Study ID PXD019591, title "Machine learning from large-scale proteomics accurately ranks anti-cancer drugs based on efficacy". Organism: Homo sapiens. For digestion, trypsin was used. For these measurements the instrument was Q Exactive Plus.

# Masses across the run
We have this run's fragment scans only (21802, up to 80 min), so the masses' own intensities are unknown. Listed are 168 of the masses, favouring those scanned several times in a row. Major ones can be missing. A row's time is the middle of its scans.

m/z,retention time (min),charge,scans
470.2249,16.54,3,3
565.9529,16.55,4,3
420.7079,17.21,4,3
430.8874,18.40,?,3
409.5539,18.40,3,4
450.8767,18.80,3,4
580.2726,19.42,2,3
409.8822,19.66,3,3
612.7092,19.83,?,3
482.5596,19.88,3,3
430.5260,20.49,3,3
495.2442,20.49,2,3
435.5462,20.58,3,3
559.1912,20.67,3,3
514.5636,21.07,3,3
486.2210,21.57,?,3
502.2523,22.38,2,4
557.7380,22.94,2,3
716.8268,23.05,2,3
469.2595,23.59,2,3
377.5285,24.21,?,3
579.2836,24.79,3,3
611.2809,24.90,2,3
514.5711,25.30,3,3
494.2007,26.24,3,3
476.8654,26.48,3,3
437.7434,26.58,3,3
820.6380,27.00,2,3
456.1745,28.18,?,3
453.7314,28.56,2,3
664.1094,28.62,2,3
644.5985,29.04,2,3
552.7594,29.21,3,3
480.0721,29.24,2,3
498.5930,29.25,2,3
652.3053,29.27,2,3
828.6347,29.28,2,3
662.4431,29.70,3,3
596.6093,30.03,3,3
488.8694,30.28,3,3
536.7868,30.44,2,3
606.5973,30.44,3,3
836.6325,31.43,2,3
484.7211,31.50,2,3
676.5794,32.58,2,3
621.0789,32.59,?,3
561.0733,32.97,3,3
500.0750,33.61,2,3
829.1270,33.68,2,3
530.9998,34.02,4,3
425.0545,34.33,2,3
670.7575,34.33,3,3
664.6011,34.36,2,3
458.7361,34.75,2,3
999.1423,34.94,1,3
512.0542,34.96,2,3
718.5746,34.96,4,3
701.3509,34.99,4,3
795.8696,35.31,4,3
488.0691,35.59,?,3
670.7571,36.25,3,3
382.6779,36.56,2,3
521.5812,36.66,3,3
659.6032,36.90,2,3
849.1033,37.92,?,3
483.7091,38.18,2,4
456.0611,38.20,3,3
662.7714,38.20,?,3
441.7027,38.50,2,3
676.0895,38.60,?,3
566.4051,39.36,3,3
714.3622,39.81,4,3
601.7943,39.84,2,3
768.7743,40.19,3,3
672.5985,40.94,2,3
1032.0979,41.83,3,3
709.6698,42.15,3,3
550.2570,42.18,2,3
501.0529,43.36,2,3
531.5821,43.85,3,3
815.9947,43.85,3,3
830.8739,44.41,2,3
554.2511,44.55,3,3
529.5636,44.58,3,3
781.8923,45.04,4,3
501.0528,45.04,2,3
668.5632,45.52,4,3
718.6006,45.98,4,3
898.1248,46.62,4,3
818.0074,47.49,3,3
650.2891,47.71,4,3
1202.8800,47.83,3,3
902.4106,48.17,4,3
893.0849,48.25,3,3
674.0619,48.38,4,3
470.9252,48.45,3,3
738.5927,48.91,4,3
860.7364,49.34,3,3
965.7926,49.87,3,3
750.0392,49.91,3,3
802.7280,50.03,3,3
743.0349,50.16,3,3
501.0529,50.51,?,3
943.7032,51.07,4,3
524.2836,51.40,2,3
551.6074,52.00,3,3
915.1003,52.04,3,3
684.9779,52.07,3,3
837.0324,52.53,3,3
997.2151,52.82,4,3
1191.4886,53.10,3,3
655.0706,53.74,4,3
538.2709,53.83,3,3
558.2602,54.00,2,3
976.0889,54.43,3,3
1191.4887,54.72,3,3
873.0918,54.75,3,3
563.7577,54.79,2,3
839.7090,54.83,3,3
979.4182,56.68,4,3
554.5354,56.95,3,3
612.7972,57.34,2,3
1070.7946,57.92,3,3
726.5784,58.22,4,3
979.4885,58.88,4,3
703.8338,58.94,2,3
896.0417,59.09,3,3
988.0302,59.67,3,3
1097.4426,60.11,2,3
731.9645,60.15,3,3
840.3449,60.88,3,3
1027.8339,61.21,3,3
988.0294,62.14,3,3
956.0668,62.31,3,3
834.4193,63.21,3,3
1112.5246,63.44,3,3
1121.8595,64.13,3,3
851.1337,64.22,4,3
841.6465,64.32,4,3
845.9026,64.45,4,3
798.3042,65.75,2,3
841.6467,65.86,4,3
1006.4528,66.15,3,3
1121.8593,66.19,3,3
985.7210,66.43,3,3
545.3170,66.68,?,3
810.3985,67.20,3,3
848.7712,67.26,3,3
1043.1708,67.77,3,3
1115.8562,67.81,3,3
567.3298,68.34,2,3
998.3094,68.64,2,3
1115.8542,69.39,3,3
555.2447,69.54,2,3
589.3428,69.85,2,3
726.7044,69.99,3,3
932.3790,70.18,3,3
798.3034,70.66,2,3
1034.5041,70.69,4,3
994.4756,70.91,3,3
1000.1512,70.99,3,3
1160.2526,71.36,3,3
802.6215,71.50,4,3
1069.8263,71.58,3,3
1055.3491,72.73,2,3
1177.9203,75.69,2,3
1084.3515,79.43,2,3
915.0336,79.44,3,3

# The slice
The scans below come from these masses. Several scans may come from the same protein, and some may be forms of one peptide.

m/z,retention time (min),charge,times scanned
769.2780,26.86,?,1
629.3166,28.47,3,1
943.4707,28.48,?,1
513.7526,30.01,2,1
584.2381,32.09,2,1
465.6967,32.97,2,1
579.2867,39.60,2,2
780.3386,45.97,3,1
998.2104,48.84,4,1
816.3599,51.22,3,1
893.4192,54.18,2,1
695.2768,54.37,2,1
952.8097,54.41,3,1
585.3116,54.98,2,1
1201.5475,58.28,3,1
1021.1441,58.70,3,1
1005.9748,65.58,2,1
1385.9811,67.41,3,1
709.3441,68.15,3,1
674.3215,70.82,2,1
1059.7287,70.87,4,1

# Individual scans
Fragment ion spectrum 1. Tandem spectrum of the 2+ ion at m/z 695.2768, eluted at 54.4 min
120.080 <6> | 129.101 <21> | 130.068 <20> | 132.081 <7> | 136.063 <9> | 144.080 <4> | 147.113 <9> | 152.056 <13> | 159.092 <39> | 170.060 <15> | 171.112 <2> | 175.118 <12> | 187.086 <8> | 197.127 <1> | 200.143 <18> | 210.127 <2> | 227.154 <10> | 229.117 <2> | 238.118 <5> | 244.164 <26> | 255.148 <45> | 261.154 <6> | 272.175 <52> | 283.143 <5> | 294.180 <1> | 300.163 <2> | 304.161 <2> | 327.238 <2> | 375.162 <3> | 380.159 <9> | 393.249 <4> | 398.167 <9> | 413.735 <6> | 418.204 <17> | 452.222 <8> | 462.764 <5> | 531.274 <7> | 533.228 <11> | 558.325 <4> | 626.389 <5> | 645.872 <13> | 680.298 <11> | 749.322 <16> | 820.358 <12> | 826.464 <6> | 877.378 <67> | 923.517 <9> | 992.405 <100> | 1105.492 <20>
Hits:
#1 WLDGAS(ph)FDNER, secure, 99%
Protein: E3 ubiquitin-protein ligase UBR5 (UBR5, O95071)
Annotation:
175.12	y1
304.16	y2
418.20	y3
533.23	y4
680.30	y5
749.32	y6-H3PO4
375.16	y6-H3PO4++
820.36	y7-H3PO4
877.38	y8-H3PO4
992.41	y9-H3PO4
1105.49	y10-H3PO4
272.18	a2
229.12	internal-LD
120.08	immonium F
159.09	immonium W

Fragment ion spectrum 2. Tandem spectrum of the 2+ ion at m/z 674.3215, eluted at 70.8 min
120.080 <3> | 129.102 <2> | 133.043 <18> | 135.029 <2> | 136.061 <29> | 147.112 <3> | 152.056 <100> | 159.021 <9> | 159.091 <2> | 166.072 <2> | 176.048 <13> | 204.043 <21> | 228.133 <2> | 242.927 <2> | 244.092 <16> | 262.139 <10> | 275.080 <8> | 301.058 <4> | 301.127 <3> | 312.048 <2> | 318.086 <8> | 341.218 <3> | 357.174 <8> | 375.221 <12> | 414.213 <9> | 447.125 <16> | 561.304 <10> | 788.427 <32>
Hits:
#1 (carb)-C(cam)NEIINWLDK, probable, 90%
Protein: Heat shock cognate 71 kDa protein (HSPA8, P11142)
Annotation:
147.11	y1
262.14	y2
375.22	y3
561.30	y4
788.43	y6
204.04	b1
318.09	b2
447.13	b3
129.10	y1-H2O
301.06	b2-NH3
176.05	a1
341.22	internal-IIN
357.17	internal-NEI
414.21	internal-INW
133.04	immonium C(cam)
159.09	immonium W

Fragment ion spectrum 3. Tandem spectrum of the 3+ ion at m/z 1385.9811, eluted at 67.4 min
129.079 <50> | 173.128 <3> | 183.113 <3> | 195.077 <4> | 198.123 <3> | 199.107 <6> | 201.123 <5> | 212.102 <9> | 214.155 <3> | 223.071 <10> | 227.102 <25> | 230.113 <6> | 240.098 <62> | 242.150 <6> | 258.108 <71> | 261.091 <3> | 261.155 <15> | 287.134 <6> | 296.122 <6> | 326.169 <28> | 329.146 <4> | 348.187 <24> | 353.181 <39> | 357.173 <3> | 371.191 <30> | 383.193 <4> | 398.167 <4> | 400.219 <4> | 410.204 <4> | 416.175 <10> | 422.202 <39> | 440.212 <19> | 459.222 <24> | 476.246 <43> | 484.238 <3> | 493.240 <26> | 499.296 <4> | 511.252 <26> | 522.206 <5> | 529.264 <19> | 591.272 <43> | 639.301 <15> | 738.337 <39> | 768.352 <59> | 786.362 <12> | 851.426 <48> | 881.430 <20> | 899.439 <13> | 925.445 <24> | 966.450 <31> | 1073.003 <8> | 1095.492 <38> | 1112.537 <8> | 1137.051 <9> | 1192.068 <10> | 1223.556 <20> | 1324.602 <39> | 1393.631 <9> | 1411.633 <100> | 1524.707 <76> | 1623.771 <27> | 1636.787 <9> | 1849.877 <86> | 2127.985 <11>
Hits:
#1 EQLSAQELMESGLQIQKS(ph)PEPEVLSTQEDLFDQSNK, secure, 98%
Protein: TP53-binding protein 1 (TP53BP1, Q12888)
Annotation:
261.16	y2
348.19	y3
476.25	y4
591.27	y5
738.34	y6
851.43	y7
966.45	y8
1095.49	y9
1223.56	y10
1324.60	y11
1411.63	y12
1524.71	y13
1623.77	y14
1849.88	y16
925.45	y16++
258.11	b2
371.19	b3
529.26	b5
786.36	b7
899.44	b8
459.22	y4-NH3
287.13	y5-H2O++
1393.63	y12-H2O
1073.00	y19-H3PO4++
1137.05	y20-H3PO4++
1636.79	y29-H3PO4++
240.10	b2-H2O
353.18	b3-H2O
440.21	b4-H2O
511.25	b5-H2O
639.30	b6-H2O
768.35	b7-H2O
881.43	b8-H2O
230.11	a2
173.13	internal-LS-CO
183.11	internal-LS-H2O
199.11	internal-PE-CO
201.12	internal-LS
214.16	internal-QL-CO
227.10	internal-PE
242.15	internal-QL
261.09	internal-ME
326.17	internal-PEV
329.15	internal-AQE
400.22	internal-QLSA
416.18	internal-SAQE

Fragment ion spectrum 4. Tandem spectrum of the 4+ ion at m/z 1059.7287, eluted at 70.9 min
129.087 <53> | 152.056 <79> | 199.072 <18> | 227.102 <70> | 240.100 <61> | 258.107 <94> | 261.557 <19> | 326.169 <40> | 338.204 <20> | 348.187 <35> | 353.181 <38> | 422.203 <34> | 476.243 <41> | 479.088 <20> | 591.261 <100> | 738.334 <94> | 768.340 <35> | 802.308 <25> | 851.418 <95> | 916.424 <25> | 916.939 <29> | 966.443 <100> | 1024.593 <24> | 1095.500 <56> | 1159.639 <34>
Hits:
#1 EQLSAQELMESGLQIQKS(ph)PEPEVLS(ph)TQEDLFDQSNK, outside chance, 30%
#2 EQLSAQELMES(ph)GLQIQKSPEPEVLS(ph)TQEDLFDQSNK, outside chance, 10%
#3 EQLSAQELMES(ph)GLQIQKS(ph)PEPEVLSTQEDLFDQSNK, outside chance, 5%
Protein: TP53-binding protein 1 (TP53BP1, Q12888), if the peptide is right
Annotation, assuming the first:
348.19	y3
476.24	y4
591.26	y5
738.33	y6
851.42	y7
966.44	y8
1095.50	y9
258.11	b2
916.42	y16-H3PO4++
240.10	b2-H2O
353.18	b3-H2O
768.34	b7-H2O
227.10	internal-PE
326.17	internal-PEV

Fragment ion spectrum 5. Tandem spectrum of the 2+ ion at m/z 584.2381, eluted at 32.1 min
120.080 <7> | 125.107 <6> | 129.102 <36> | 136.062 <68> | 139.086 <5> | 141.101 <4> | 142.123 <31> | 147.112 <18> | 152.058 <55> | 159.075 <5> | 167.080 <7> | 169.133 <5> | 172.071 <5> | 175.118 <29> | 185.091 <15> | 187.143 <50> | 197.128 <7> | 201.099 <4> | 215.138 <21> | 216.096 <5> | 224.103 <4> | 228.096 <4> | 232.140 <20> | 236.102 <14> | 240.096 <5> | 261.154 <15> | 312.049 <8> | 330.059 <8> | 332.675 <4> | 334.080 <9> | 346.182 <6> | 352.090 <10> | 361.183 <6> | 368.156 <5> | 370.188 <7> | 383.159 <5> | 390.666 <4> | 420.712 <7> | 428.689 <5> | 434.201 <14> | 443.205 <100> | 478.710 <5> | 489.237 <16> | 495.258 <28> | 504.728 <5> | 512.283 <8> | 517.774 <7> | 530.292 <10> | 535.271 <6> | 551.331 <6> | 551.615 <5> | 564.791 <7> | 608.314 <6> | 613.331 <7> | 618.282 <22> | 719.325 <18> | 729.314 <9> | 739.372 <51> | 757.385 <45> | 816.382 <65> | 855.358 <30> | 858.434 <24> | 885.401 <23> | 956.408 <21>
Hits:
#1 PSS(ph)PTEQEGR, secure, 99%
Protein: TP53-binding protein 1 (TP53BP1, Q12888)
Annotation:
175.12	y1
232.14	y2
361.18	y3
489.24	y4
618.28	y5
719.33	y6
816.38	y7
185.09	b2
352.09	b3
885.40	y8-H3PO4
443.21	y8-H3PO4++
167.08	b2-H2O
334.08	b3-H2O

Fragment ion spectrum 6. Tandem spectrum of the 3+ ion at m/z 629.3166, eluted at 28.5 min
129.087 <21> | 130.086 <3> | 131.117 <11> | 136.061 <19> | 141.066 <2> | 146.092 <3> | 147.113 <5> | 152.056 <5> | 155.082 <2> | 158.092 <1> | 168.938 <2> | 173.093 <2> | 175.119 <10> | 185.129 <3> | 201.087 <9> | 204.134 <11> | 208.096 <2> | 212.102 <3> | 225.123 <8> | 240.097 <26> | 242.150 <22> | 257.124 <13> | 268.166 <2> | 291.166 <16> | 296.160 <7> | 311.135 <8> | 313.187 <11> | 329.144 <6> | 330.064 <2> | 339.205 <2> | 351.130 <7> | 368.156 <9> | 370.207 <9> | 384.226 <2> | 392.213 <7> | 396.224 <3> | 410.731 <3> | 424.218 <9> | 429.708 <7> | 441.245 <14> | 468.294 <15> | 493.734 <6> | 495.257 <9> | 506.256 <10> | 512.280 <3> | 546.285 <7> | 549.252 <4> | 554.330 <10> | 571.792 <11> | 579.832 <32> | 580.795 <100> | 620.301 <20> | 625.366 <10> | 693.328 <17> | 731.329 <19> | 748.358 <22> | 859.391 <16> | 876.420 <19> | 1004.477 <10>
Hits:
#1 LQQALAEQQQQNNTSGK, secure, 99%
Protein: Mediator of RNA polymerase II transcription subunit 31 (MED31, Q9Y3C7)
Annotation:
147.11	y1
204.13	y2
291.17	y3
392.21	y4
506.26	y5
620.30	y6
748.36	y7
876.42	y8
1004.48	y9
242.15	b2
370.21	b3
441.25	b4
554.33	b5
625.37	b6
130.09	y1-NH3
731.33	y7-NH3
859.39	y8-NH3
429.71	y8-H2O++
493.73	y9-H2O++
225.12	b2-NH3
424.22	b4-NH3
311.14	internal-AEQ-H2O
313.19	internal-QAL
329.14	internal-AEQ
384.23	internal-QALA

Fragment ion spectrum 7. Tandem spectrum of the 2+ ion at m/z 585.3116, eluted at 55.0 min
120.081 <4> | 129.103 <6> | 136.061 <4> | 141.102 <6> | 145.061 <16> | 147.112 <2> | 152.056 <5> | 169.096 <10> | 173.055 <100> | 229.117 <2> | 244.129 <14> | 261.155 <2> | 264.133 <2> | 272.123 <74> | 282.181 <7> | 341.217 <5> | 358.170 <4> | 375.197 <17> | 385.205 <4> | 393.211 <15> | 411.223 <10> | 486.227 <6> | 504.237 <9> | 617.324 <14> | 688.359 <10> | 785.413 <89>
Hits:
#1 (carb)-EVLPALENNK, probable, 90%
Protein: Prefoldin subunit 2 (PFDN2, Q9UHV9)
Annotation:
147.11	y1
261.16	y2
375.20	y3
504.24	y4
617.32	y5
688.36	y6
785.41	y7
393.21	y7++
173.06	b1
272.12	b2
385.21	b3
129.10	y1-H2O
358.17	y3-NH3
486.23	y4-H2O
145.06	a1
244.13	a2
141.10	internal-PA-CO
169.10	internal-PA
282.18	internal-LPA
411.22	internal-PALE

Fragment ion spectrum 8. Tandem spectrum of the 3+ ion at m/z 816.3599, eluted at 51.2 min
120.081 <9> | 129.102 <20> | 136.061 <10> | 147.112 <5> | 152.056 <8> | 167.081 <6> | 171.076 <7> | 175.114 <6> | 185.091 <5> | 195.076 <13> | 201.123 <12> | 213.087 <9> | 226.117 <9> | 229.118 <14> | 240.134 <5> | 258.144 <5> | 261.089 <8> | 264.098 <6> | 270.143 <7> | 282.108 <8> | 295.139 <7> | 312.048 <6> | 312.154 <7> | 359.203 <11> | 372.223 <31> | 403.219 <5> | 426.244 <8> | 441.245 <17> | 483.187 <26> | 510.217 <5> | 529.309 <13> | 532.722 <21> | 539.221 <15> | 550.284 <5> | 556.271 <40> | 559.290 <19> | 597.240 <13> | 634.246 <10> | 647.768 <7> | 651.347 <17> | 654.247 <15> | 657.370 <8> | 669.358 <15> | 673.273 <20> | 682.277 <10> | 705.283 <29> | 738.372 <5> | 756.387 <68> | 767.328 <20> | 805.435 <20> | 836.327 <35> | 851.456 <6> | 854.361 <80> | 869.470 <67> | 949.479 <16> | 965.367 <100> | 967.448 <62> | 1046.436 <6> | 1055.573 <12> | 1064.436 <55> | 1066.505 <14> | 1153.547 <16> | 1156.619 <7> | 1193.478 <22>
Hits:
#1 KEC(cam)SEAMEVETSVISIDS(ph)PQK, secure, 99%
Protein: TP53-binding protein 1 (TP53BP1, Q12888)
Annotation:
147.11	y1
372.22	y3
539.22	y4
654.25	y5
767.33	y6
854.36	y7
967.45	y8
1066.51	y9
1153.55	y10
258.14	b2
634.25	b5
705.28	b6
836.33	b7
965.37	b8
483.19	b8++
1064.44	b9
532.72	b9++
1193.48	b10
597.24	b10++
647.77	b11++
129.10	y1-H2O
441.25	y4-H3PO4
556.27	y5-H3PO4
669.36	y6-H3PO4
756.39	y7-H3PO4
869.47	y8-H3PO4
1055.57	y10-H3PO4
1156.62	y11-H3PO4
240.13	b2-H2O
1046.44	b9-H2O
682.28	b12-H2O++
201.12	internal-IS
226.12	internal-PQ
229.12	internal-EV
261.09	internal-ME

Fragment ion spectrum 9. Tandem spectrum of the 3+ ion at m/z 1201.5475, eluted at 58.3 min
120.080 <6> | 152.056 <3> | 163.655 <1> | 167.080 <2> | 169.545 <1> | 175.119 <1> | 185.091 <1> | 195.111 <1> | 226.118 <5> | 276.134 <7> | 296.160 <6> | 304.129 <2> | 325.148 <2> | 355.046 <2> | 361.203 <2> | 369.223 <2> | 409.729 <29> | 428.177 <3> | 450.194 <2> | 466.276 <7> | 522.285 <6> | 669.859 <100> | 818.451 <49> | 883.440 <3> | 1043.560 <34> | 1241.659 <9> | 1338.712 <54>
Hits:
#1 SSFQITSVTTDYEGPGS(ph)PGASDPPTPQPPTGPPPR, uncertain, 40%
#2 SSFQITS(ph)VTTDYEGPGSPGASDPPTPQPPTGPPPR, outside chance, 15%
#3 SSFQITSVTTDY(ph)EGPGSPGASDPPTPQPPTGPPPR, outside chance, 10%
#4 SSFQIT(ph)SVTTDYEGPGSPGASDPPTPQPPTGPPPR, outside chance, 10%
Protein: TSC22 domain family protein 4 (TSC22D4, Q9Y3Q8), if the peptide is right
Annotation, assuming the first:
175.12	y1
369.22	y3
466.28	y4
361.20	y7++
818.45	y8
409.73	y8++
1043.56	y10
522.29	y10++
1241.66	y12
1338.71	y13
669.86	y13++
883.44	y18++
450.19	b4
304.13	b3-H2O
195.11	internal-PP
226.12	internal-PQ
276.13	internal-FQ
296.16	internal-PPT
428.18	internal-PGASD
120.08	immonium F

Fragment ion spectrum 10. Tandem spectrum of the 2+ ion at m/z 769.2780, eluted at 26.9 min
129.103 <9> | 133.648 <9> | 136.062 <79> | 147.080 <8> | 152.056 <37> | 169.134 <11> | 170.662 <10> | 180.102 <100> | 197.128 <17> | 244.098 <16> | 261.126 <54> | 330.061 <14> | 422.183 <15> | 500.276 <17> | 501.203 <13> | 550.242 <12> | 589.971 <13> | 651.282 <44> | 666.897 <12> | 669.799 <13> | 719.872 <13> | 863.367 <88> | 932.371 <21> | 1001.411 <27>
Hits:
#1 IM(ox)SC(cam)S(ph)PDTQC(cam)SR, favoured, 80%
#2 IM(ox)S(ph)C(cam)SPDTQC(cam)SR, outside chance, 20%
Protein: (E3-independent) E2 ubiquitin-conjugating enzyme (UBE2O, Q9C0C9)
Annotation, assuming the first:
422.18	y3
550.24	y4
651.28	y5
863.37	y7
261.13	b2
932.37	y8-H3PO4
197.13	b2-CH4SO

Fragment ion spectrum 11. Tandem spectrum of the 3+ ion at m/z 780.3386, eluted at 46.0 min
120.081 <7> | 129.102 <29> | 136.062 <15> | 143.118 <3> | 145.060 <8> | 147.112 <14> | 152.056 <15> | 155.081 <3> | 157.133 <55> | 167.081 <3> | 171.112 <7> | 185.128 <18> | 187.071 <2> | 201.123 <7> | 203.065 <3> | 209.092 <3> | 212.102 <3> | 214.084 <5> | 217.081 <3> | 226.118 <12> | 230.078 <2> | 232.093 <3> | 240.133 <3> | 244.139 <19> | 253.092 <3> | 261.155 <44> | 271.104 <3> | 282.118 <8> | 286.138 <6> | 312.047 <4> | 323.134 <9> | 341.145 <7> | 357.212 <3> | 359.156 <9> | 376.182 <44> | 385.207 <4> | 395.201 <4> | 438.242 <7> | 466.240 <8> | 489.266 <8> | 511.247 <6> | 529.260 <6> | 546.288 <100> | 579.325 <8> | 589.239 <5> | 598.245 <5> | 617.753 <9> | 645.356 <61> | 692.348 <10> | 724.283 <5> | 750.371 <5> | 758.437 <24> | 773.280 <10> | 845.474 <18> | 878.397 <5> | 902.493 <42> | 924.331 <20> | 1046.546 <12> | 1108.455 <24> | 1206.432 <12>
Hits:
#1 AISGHLDS(ph)DDDSGSGSLVGIDNK, secure, 98%
Protein: TSC22 domain family protein 4 (TSC22D4, Q9Y3Q8)
Annotation:
147.11	y1
261.16	y2
376.18	y3
489.27	y4
546.29	y5
645.36	y6
758.44	y7
845.47	y8
902.49	y9
1046.55	y11
185.13	b2
466.24	b5
579.33	b6
1206.43	b11
129.10	y1-H2O
359.16	y3-NH3
529.26	y5-NH3
878.40	b9-H3PO4
1108.46	b11-H3PO4
598.25	b12-H3PO4++
157.13	a2
143.12	internal-GI-CO
145.06	internal-SG
171.11	internal-GI
201.12	internal-IS
203.07	internal-DS
214.08	internal-SGS-H2O
230.08	internal-DN
232.09	internal-SGS
282.12	internal-SGH
286.14	internal-GID
357.21	internal-GSLV
385.21	internal-VGID
395.20	internal-ISGH

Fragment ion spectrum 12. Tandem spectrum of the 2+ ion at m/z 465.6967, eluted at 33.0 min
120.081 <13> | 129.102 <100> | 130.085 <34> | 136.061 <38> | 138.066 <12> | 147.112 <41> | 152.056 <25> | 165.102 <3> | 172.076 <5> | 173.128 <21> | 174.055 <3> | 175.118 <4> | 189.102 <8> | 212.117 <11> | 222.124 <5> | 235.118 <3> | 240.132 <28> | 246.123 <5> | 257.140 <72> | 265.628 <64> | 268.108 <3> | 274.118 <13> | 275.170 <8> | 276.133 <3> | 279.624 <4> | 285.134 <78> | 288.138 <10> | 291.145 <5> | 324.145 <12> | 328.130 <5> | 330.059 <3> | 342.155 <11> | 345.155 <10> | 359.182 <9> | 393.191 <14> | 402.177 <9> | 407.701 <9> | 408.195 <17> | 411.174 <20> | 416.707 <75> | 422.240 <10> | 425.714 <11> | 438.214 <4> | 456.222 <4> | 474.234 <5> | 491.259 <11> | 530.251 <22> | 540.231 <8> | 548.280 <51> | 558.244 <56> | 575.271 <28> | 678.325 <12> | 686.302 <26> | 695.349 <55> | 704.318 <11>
Hits:
#1 HFGS(ph)FQK, secure, 99%
Protein: Scavenger receptor class F member 1 (SCARF1, Q14162)
Annotation:
147.11	y1
275.17	y2
422.24	y3
285.13	b2
342.16	b3
129.10	y1-H2O
130.09	y1-NH3
491.26	y4-H3PO4
548.28	y5-H3PO4
695.35	y6-H3PO4
324.15	b3-H2O
411.17	b4-H3PO4
558.24	b5-H3PO4
279.62	b5-H3PO4++
686.30	b6-H3PO4
257.14	a2
416.71	parent-H3PO4++
276.13	internal-FQ
120.08	immonium F

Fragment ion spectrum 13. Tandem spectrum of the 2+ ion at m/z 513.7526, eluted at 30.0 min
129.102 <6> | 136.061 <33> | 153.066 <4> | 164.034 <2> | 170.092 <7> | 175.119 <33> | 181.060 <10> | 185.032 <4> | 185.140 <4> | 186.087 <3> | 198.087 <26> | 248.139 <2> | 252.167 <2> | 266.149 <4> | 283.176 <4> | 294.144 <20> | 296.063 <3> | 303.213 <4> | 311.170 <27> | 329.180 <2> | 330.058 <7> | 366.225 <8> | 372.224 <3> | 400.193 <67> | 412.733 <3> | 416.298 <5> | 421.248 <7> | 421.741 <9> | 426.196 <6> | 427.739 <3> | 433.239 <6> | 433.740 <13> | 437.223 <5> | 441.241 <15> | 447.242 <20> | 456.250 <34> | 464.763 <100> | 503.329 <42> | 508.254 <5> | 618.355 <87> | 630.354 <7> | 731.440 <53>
Hits:
#1 S(ph)QLDSLKR, secure, 99%
Protein: Phosphatidate phosphatase LPIN1 (LPIN1, Q14693)
Annotation:
175.12	y1
303.21	y2
416.30	y3
503.33	y4
252.17	y4++
618.36	y5
731.44	y6
366.23	y6++
296.06	b2
421.25	y7-H2O++
421.74	y7-NH3++
198.09	b2-H3PO4
311.17	b3-H3PO4
426.20	b4-H3PO4
464.76	parent-H3PO4++

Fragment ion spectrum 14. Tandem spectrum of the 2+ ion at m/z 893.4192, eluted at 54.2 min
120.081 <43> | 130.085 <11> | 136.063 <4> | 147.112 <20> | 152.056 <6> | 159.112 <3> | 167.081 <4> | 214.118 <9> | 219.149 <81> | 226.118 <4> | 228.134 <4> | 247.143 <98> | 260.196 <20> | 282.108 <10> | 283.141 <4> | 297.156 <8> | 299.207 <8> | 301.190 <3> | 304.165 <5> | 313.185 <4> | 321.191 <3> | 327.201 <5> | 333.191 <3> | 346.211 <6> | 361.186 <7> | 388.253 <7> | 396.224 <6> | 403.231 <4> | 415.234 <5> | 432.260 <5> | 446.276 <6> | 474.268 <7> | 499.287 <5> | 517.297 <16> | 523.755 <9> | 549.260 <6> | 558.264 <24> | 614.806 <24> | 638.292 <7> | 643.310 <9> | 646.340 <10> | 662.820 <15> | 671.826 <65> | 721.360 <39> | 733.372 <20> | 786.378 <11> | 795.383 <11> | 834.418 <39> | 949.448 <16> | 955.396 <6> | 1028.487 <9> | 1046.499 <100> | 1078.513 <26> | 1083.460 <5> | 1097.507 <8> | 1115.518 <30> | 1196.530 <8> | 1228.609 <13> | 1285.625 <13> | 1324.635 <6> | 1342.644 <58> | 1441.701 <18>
Hits:
#1 VFVGGLS(ph)PDTSEEQIK, secure, 99%
Protein: Heterogeneous nuclear ribonucleoprotein D-like (HNRNPDL, O14979)
Annotation:
147.11	y1
260.20	y2
388.25	y3
517.30	y4
646.34	y5
733.37	y6
834.42	y7
949.45	y8
1046.50	y9
523.76	y9++
247.14	b2
346.21	b3
403.23	b4
130.09	y1-NH3
499.29	y4-H2O
1028.49	y9-H2O
1115.52	y10-H3PO4
558.26	y10-H3PO4++
1228.61	y11-H3PO4
614.81	y11-H3PO4++
1285.63	y12-H3PO4
643.31	y12-H3PO4++
1342.64	y13-H3PO4
671.83	y13-H3PO4++
1441.70	y14-H3PO4
721.36	y14-H3PO4++
219.15	a2
214.12	internal-VGG
228.13	internal-GGL
304.17	internal-FVG
327.20	internal-VGGL
361.19	internal-FVGG
120.08	immonium F

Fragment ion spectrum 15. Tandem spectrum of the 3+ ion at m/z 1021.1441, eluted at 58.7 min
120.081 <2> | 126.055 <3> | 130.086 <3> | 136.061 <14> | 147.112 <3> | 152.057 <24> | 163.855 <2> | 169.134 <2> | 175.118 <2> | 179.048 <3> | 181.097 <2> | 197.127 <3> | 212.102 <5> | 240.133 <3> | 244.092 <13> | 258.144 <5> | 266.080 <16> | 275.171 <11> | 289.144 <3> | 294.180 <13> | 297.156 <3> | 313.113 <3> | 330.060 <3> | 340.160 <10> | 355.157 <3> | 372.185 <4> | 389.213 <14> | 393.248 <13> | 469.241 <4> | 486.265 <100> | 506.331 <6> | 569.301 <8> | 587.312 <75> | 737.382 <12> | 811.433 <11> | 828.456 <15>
Hits:
#1 ENTPPVVISADQMVNEDS(ph)QVQITPNQK, uncertain, 50%
#2 ENTPPVVIS(ph)ADQMVNEDSQVQITPNQK, outside chance, 25%
#3 ENT(ph)PPVVISADQMVNEDSQVQITPNQK, outside chance, 15%
Protein: Telomere-associated protein RIF1 (RIF1, Q5UIP0)
Annotation, assuming the first:
147.11	y1
275.17	y2
389.21	y3
486.27	y4
587.31	y5
828.46	y7
244.09	b2
737.38	b7
130.09	y1-NH3
258.14	y2-NH3
372.19	y3-NH3
469.24	y4-NH3
569.30	y5-H2O
811.43	y7-NH3
169.13	internal-PV-CO
197.13	internal-PV
212.10	internal-PN
294.18	internal-PPV
340.16	internal-PNQ
393.25	internal-PPVV
506.33	internal-PPVVI

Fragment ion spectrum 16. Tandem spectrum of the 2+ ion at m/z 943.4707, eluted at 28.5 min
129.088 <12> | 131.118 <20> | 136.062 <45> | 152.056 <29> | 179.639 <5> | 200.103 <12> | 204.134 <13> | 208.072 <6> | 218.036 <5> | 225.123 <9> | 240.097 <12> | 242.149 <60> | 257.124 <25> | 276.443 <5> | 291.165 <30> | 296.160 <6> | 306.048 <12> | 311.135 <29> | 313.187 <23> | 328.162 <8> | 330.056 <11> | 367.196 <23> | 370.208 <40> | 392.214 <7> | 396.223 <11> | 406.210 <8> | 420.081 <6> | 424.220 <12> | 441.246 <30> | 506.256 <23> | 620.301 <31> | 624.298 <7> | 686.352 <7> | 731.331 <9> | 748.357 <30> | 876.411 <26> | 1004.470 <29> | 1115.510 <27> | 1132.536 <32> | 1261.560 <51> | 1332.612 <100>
Same neutral mass as scan 6, in a different charge state and at about the same time. Shared peaks include that scan's y2, y3, y4, y5, y6, y7, y8 and y9.
Hits:
#1 LQQALAEQQQQNNTSGK, secure, 99%
Protein: Mediator of RNA polymerase II transcription subunit 31 (MED31, Q9Y3C7)
Annotation:
204.13	y2
291.17	y3
392.21	y4
506.26	y5
620.30	y6
748.36	y7
876.41	y8
1004.47	y9
1132.54	y10
1332.61	y12
242.15	b2
370.21	b3
441.25	b4
731.33	y7-NH3
1115.51	y10-NH3
225.12	b2-NH3
424.22	b4-NH3
200.10	internal-QA
257.12	internal-QQ
313.19	internal-QAL
328.16	internal-QQA

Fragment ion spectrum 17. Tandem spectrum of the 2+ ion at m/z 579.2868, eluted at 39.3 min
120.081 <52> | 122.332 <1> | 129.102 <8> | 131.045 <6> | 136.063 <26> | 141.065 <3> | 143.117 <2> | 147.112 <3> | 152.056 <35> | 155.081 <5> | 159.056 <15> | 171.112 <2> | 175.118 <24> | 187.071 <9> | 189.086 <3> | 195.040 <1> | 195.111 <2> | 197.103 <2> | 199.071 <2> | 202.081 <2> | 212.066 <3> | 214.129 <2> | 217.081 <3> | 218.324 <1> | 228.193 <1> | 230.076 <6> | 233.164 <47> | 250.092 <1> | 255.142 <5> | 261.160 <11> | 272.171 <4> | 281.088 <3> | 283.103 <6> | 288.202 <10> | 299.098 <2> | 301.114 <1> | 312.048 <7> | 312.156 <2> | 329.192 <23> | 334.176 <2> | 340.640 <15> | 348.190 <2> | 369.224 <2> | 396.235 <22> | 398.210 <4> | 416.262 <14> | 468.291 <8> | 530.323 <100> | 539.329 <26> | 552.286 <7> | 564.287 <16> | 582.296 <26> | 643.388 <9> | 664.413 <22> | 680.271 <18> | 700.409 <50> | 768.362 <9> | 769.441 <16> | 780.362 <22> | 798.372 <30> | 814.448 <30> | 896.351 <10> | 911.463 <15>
Hits: none found

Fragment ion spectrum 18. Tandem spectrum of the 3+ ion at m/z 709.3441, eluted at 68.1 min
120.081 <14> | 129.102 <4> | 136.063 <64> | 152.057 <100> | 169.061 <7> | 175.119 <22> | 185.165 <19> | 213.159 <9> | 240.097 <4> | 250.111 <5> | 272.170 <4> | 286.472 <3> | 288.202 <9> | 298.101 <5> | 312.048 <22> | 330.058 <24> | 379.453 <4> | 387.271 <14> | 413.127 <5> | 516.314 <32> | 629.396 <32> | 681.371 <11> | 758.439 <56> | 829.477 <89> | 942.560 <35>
Hits:
#1 VIQAEGSNS(ph)SMLAEIEVLR, uncertain, 40%
#2 VIQAEGS(ph)NSSMLAEIEVLR, outside chance, 35%
#3 VIQAEGSNSS(ph)MLAEIEVLR, outside chance, 20%
Protein: Leucine zipper protein 1 (LUZP1, Q86V48)
Annotation, assuming the first:
175.12	y1
288.20	y2
387.27	y3
516.31	y4
629.40	y5
758.44	y6
829.48	y7
942.56	y8
213.16	b2
185.17	a2

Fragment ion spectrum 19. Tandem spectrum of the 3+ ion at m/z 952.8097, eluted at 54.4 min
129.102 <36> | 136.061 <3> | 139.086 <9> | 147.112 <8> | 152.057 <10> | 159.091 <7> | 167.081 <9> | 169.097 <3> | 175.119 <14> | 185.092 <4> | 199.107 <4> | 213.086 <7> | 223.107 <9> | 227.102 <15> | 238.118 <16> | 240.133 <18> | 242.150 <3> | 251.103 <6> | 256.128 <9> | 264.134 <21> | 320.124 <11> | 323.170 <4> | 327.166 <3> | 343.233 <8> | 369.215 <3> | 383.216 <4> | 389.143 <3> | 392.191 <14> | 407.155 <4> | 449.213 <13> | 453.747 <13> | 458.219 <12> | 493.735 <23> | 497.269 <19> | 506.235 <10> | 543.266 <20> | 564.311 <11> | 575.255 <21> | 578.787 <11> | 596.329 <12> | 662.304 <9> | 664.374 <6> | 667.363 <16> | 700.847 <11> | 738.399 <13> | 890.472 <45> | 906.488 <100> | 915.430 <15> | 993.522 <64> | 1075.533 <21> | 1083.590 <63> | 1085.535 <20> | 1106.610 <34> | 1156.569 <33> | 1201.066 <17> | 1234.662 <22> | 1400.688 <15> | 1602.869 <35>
Hits:
#1 S(ph)PPGAGGSPPGAAVAPSALQLSPAAAAAAAHR, probable, 90%
#2 SPPGAGGS(ph)PPGAAVAPSALQLSPAAAAAAAHR, outside chance, 10%
Protein: Iroquois-class homeodomain protein IRX-3 (IRX3, P78415)
Annotation, assuming the first:
175.12	y1
383.22	y3
596.33	y6
667.36	y7
738.40	y8
906.49	y10
453.75	y10++
993.52	y11
497.27	y11++
1106.61	y12
1234.66	y13
1602.87	y17
1083.59	y24++
167.08	b2-H3PO4
264.13	b3-H3PO4
392.19	b5-H3PO4
449.21	b6-H3PO4
506.24	b7-H3PO4
915.43	b12-H3PO4
1085.54	b14-H3PO4
1156.57	b15-H3PO4
169.10	internal-AP
185.09	internal-SP
238.12	internal-APS-H2O
240.13	internal-PAA
242.15	internal-LQ
256.13	internal-APS
323.17	internal-PPGA
327.17	internal-APSA
369.22	internal-PSAL

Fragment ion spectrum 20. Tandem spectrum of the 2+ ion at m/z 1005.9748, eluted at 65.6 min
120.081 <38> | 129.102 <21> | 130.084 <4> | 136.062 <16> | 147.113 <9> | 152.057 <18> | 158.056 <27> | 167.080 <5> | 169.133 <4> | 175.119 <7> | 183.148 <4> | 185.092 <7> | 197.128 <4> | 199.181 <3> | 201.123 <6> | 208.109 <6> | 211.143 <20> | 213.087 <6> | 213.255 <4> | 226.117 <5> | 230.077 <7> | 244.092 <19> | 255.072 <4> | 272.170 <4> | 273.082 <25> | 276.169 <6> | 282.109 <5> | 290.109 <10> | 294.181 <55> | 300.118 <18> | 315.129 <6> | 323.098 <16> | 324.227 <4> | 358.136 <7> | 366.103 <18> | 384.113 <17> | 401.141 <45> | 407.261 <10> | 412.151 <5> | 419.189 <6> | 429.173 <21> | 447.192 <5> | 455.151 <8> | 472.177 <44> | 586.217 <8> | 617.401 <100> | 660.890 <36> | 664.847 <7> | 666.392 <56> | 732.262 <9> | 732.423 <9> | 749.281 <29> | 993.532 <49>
Hits:
#1 (carb)-NDQANYSLNTDDPLIFK, probable, 85%
Protein: Adenosine deaminase (ADA, P00813)
Annotation:
147.11	y1
294.18	y2
407.26	y3
617.40	y5
732.42	y6
158.06	b1
273.08	b2
401.14	b3
472.18	b4
586.22	b5
749.28	b6
129.10	y1-H2O
130.08	y1-NH3
276.17	y2-H2O
255.07	b2-H2O
384.11	b3-NH3
455.15	b4-NH3
732.26	b6-NH3
183.15	internal-PL-CO
185.09	internal-DP-CO
201.12	internal-SL
211.14	internal-PL
213.09	internal-DP
244.09	internal-DQ
315.13	internal-DQA
324.23	internal-PLI
429.17	internal-DQAN
120.08	immonium F

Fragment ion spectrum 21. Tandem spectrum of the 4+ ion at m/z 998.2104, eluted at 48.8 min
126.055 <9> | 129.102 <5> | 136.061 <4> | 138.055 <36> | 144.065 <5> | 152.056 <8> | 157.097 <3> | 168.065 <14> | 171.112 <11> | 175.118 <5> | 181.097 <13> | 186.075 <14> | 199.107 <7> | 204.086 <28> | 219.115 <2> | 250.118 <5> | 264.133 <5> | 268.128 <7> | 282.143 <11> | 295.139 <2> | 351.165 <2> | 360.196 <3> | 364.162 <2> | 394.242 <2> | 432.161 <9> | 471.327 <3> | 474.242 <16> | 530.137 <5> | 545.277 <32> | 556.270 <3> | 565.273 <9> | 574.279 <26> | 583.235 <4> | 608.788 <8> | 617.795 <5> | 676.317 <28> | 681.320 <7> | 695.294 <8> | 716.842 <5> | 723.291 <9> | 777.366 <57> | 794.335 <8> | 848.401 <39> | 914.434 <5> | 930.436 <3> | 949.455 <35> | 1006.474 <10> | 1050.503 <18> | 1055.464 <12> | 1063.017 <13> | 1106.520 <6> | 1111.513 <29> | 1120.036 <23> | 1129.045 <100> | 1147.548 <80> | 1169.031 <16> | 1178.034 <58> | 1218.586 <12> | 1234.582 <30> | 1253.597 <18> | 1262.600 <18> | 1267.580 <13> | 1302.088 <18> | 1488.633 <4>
Hits: no reliable match

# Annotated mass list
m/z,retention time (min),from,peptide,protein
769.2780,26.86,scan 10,IM(ox)SC(cam)S(ph)PDTQC(cam)SR (site uncertain),UBE2O
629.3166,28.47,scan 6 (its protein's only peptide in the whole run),LQQALAEQQQQNNTSGK,MED31 (rests on one peptide)
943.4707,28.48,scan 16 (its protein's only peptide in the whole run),LQQALAEQQQQNNTSGK,MED31 (rests on one peptide)
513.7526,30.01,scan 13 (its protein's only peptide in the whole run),S(ph)QLDSLKR,LPIN1 (rests on one peptide)
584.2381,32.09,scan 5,PSS(ph)PTEQEGR,TP53BP1
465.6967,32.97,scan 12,HFGS(ph)FQK,SCARF1
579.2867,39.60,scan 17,unknown,-
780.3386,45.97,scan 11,AISGHLDS(ph)DDDSGSGSLVGIDNK,TSC22D4
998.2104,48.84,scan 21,unknown,-
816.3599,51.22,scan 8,KEC(cam)SEAMEVETSVISIDS(ph)PQK,TP53BP1
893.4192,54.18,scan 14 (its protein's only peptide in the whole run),VFVGGLS(ph)PDTSEEQIK,HNRNPDL (rests on one peptide)
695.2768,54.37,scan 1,WLDGAS(ph)FDNER,UBR5
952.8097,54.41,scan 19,S(ph)PPGAGGSPPGAAVAPSALQLSPAAAAAAAHR (site uncertain),IRX3
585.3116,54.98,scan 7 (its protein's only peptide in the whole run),(carb)-EVLPALENNK,PFDN2 (rests on one peptide)
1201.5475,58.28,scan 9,SSFQITSVTTDYEGPGS(ph)PGASDPPTPQPPTGPPPR (only a guess),"TSC22D4, if the peptide is right"
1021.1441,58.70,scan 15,ENTPPVVISADQMVNEDS(ph)QVQITPNQK (site uncertain),RIF1
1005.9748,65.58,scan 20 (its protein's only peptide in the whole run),(carb)-NDQANYSLNTDDPLIFK,ADA (rests on one peptide)
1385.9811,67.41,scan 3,EQLSAQELMESGLQIQKS(ph)PEPEVLSTQEDLFDQSNK,TP53BP1
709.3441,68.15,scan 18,VIQAEGSNS(ph)SMLAEIEVLR (site uncertain),LUZP1
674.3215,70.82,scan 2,(carb)-C(cam)NEIINWLDK,HSPA8
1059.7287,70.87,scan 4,EQLSAQELMESGLQIQKS(ph)PEPEVLS(ph)TQEDLFDQSNK (only a guess),"TP53BP1, if the peptide is right"

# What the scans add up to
- Scans 3, 5 and 8: 3 peptides of TP53-binding protein 1 (TP53BP1, Q12888). These scans cover residues 277-312, 378-387 and 710-730 of its 1972 residues. Scan 4 may belong here too.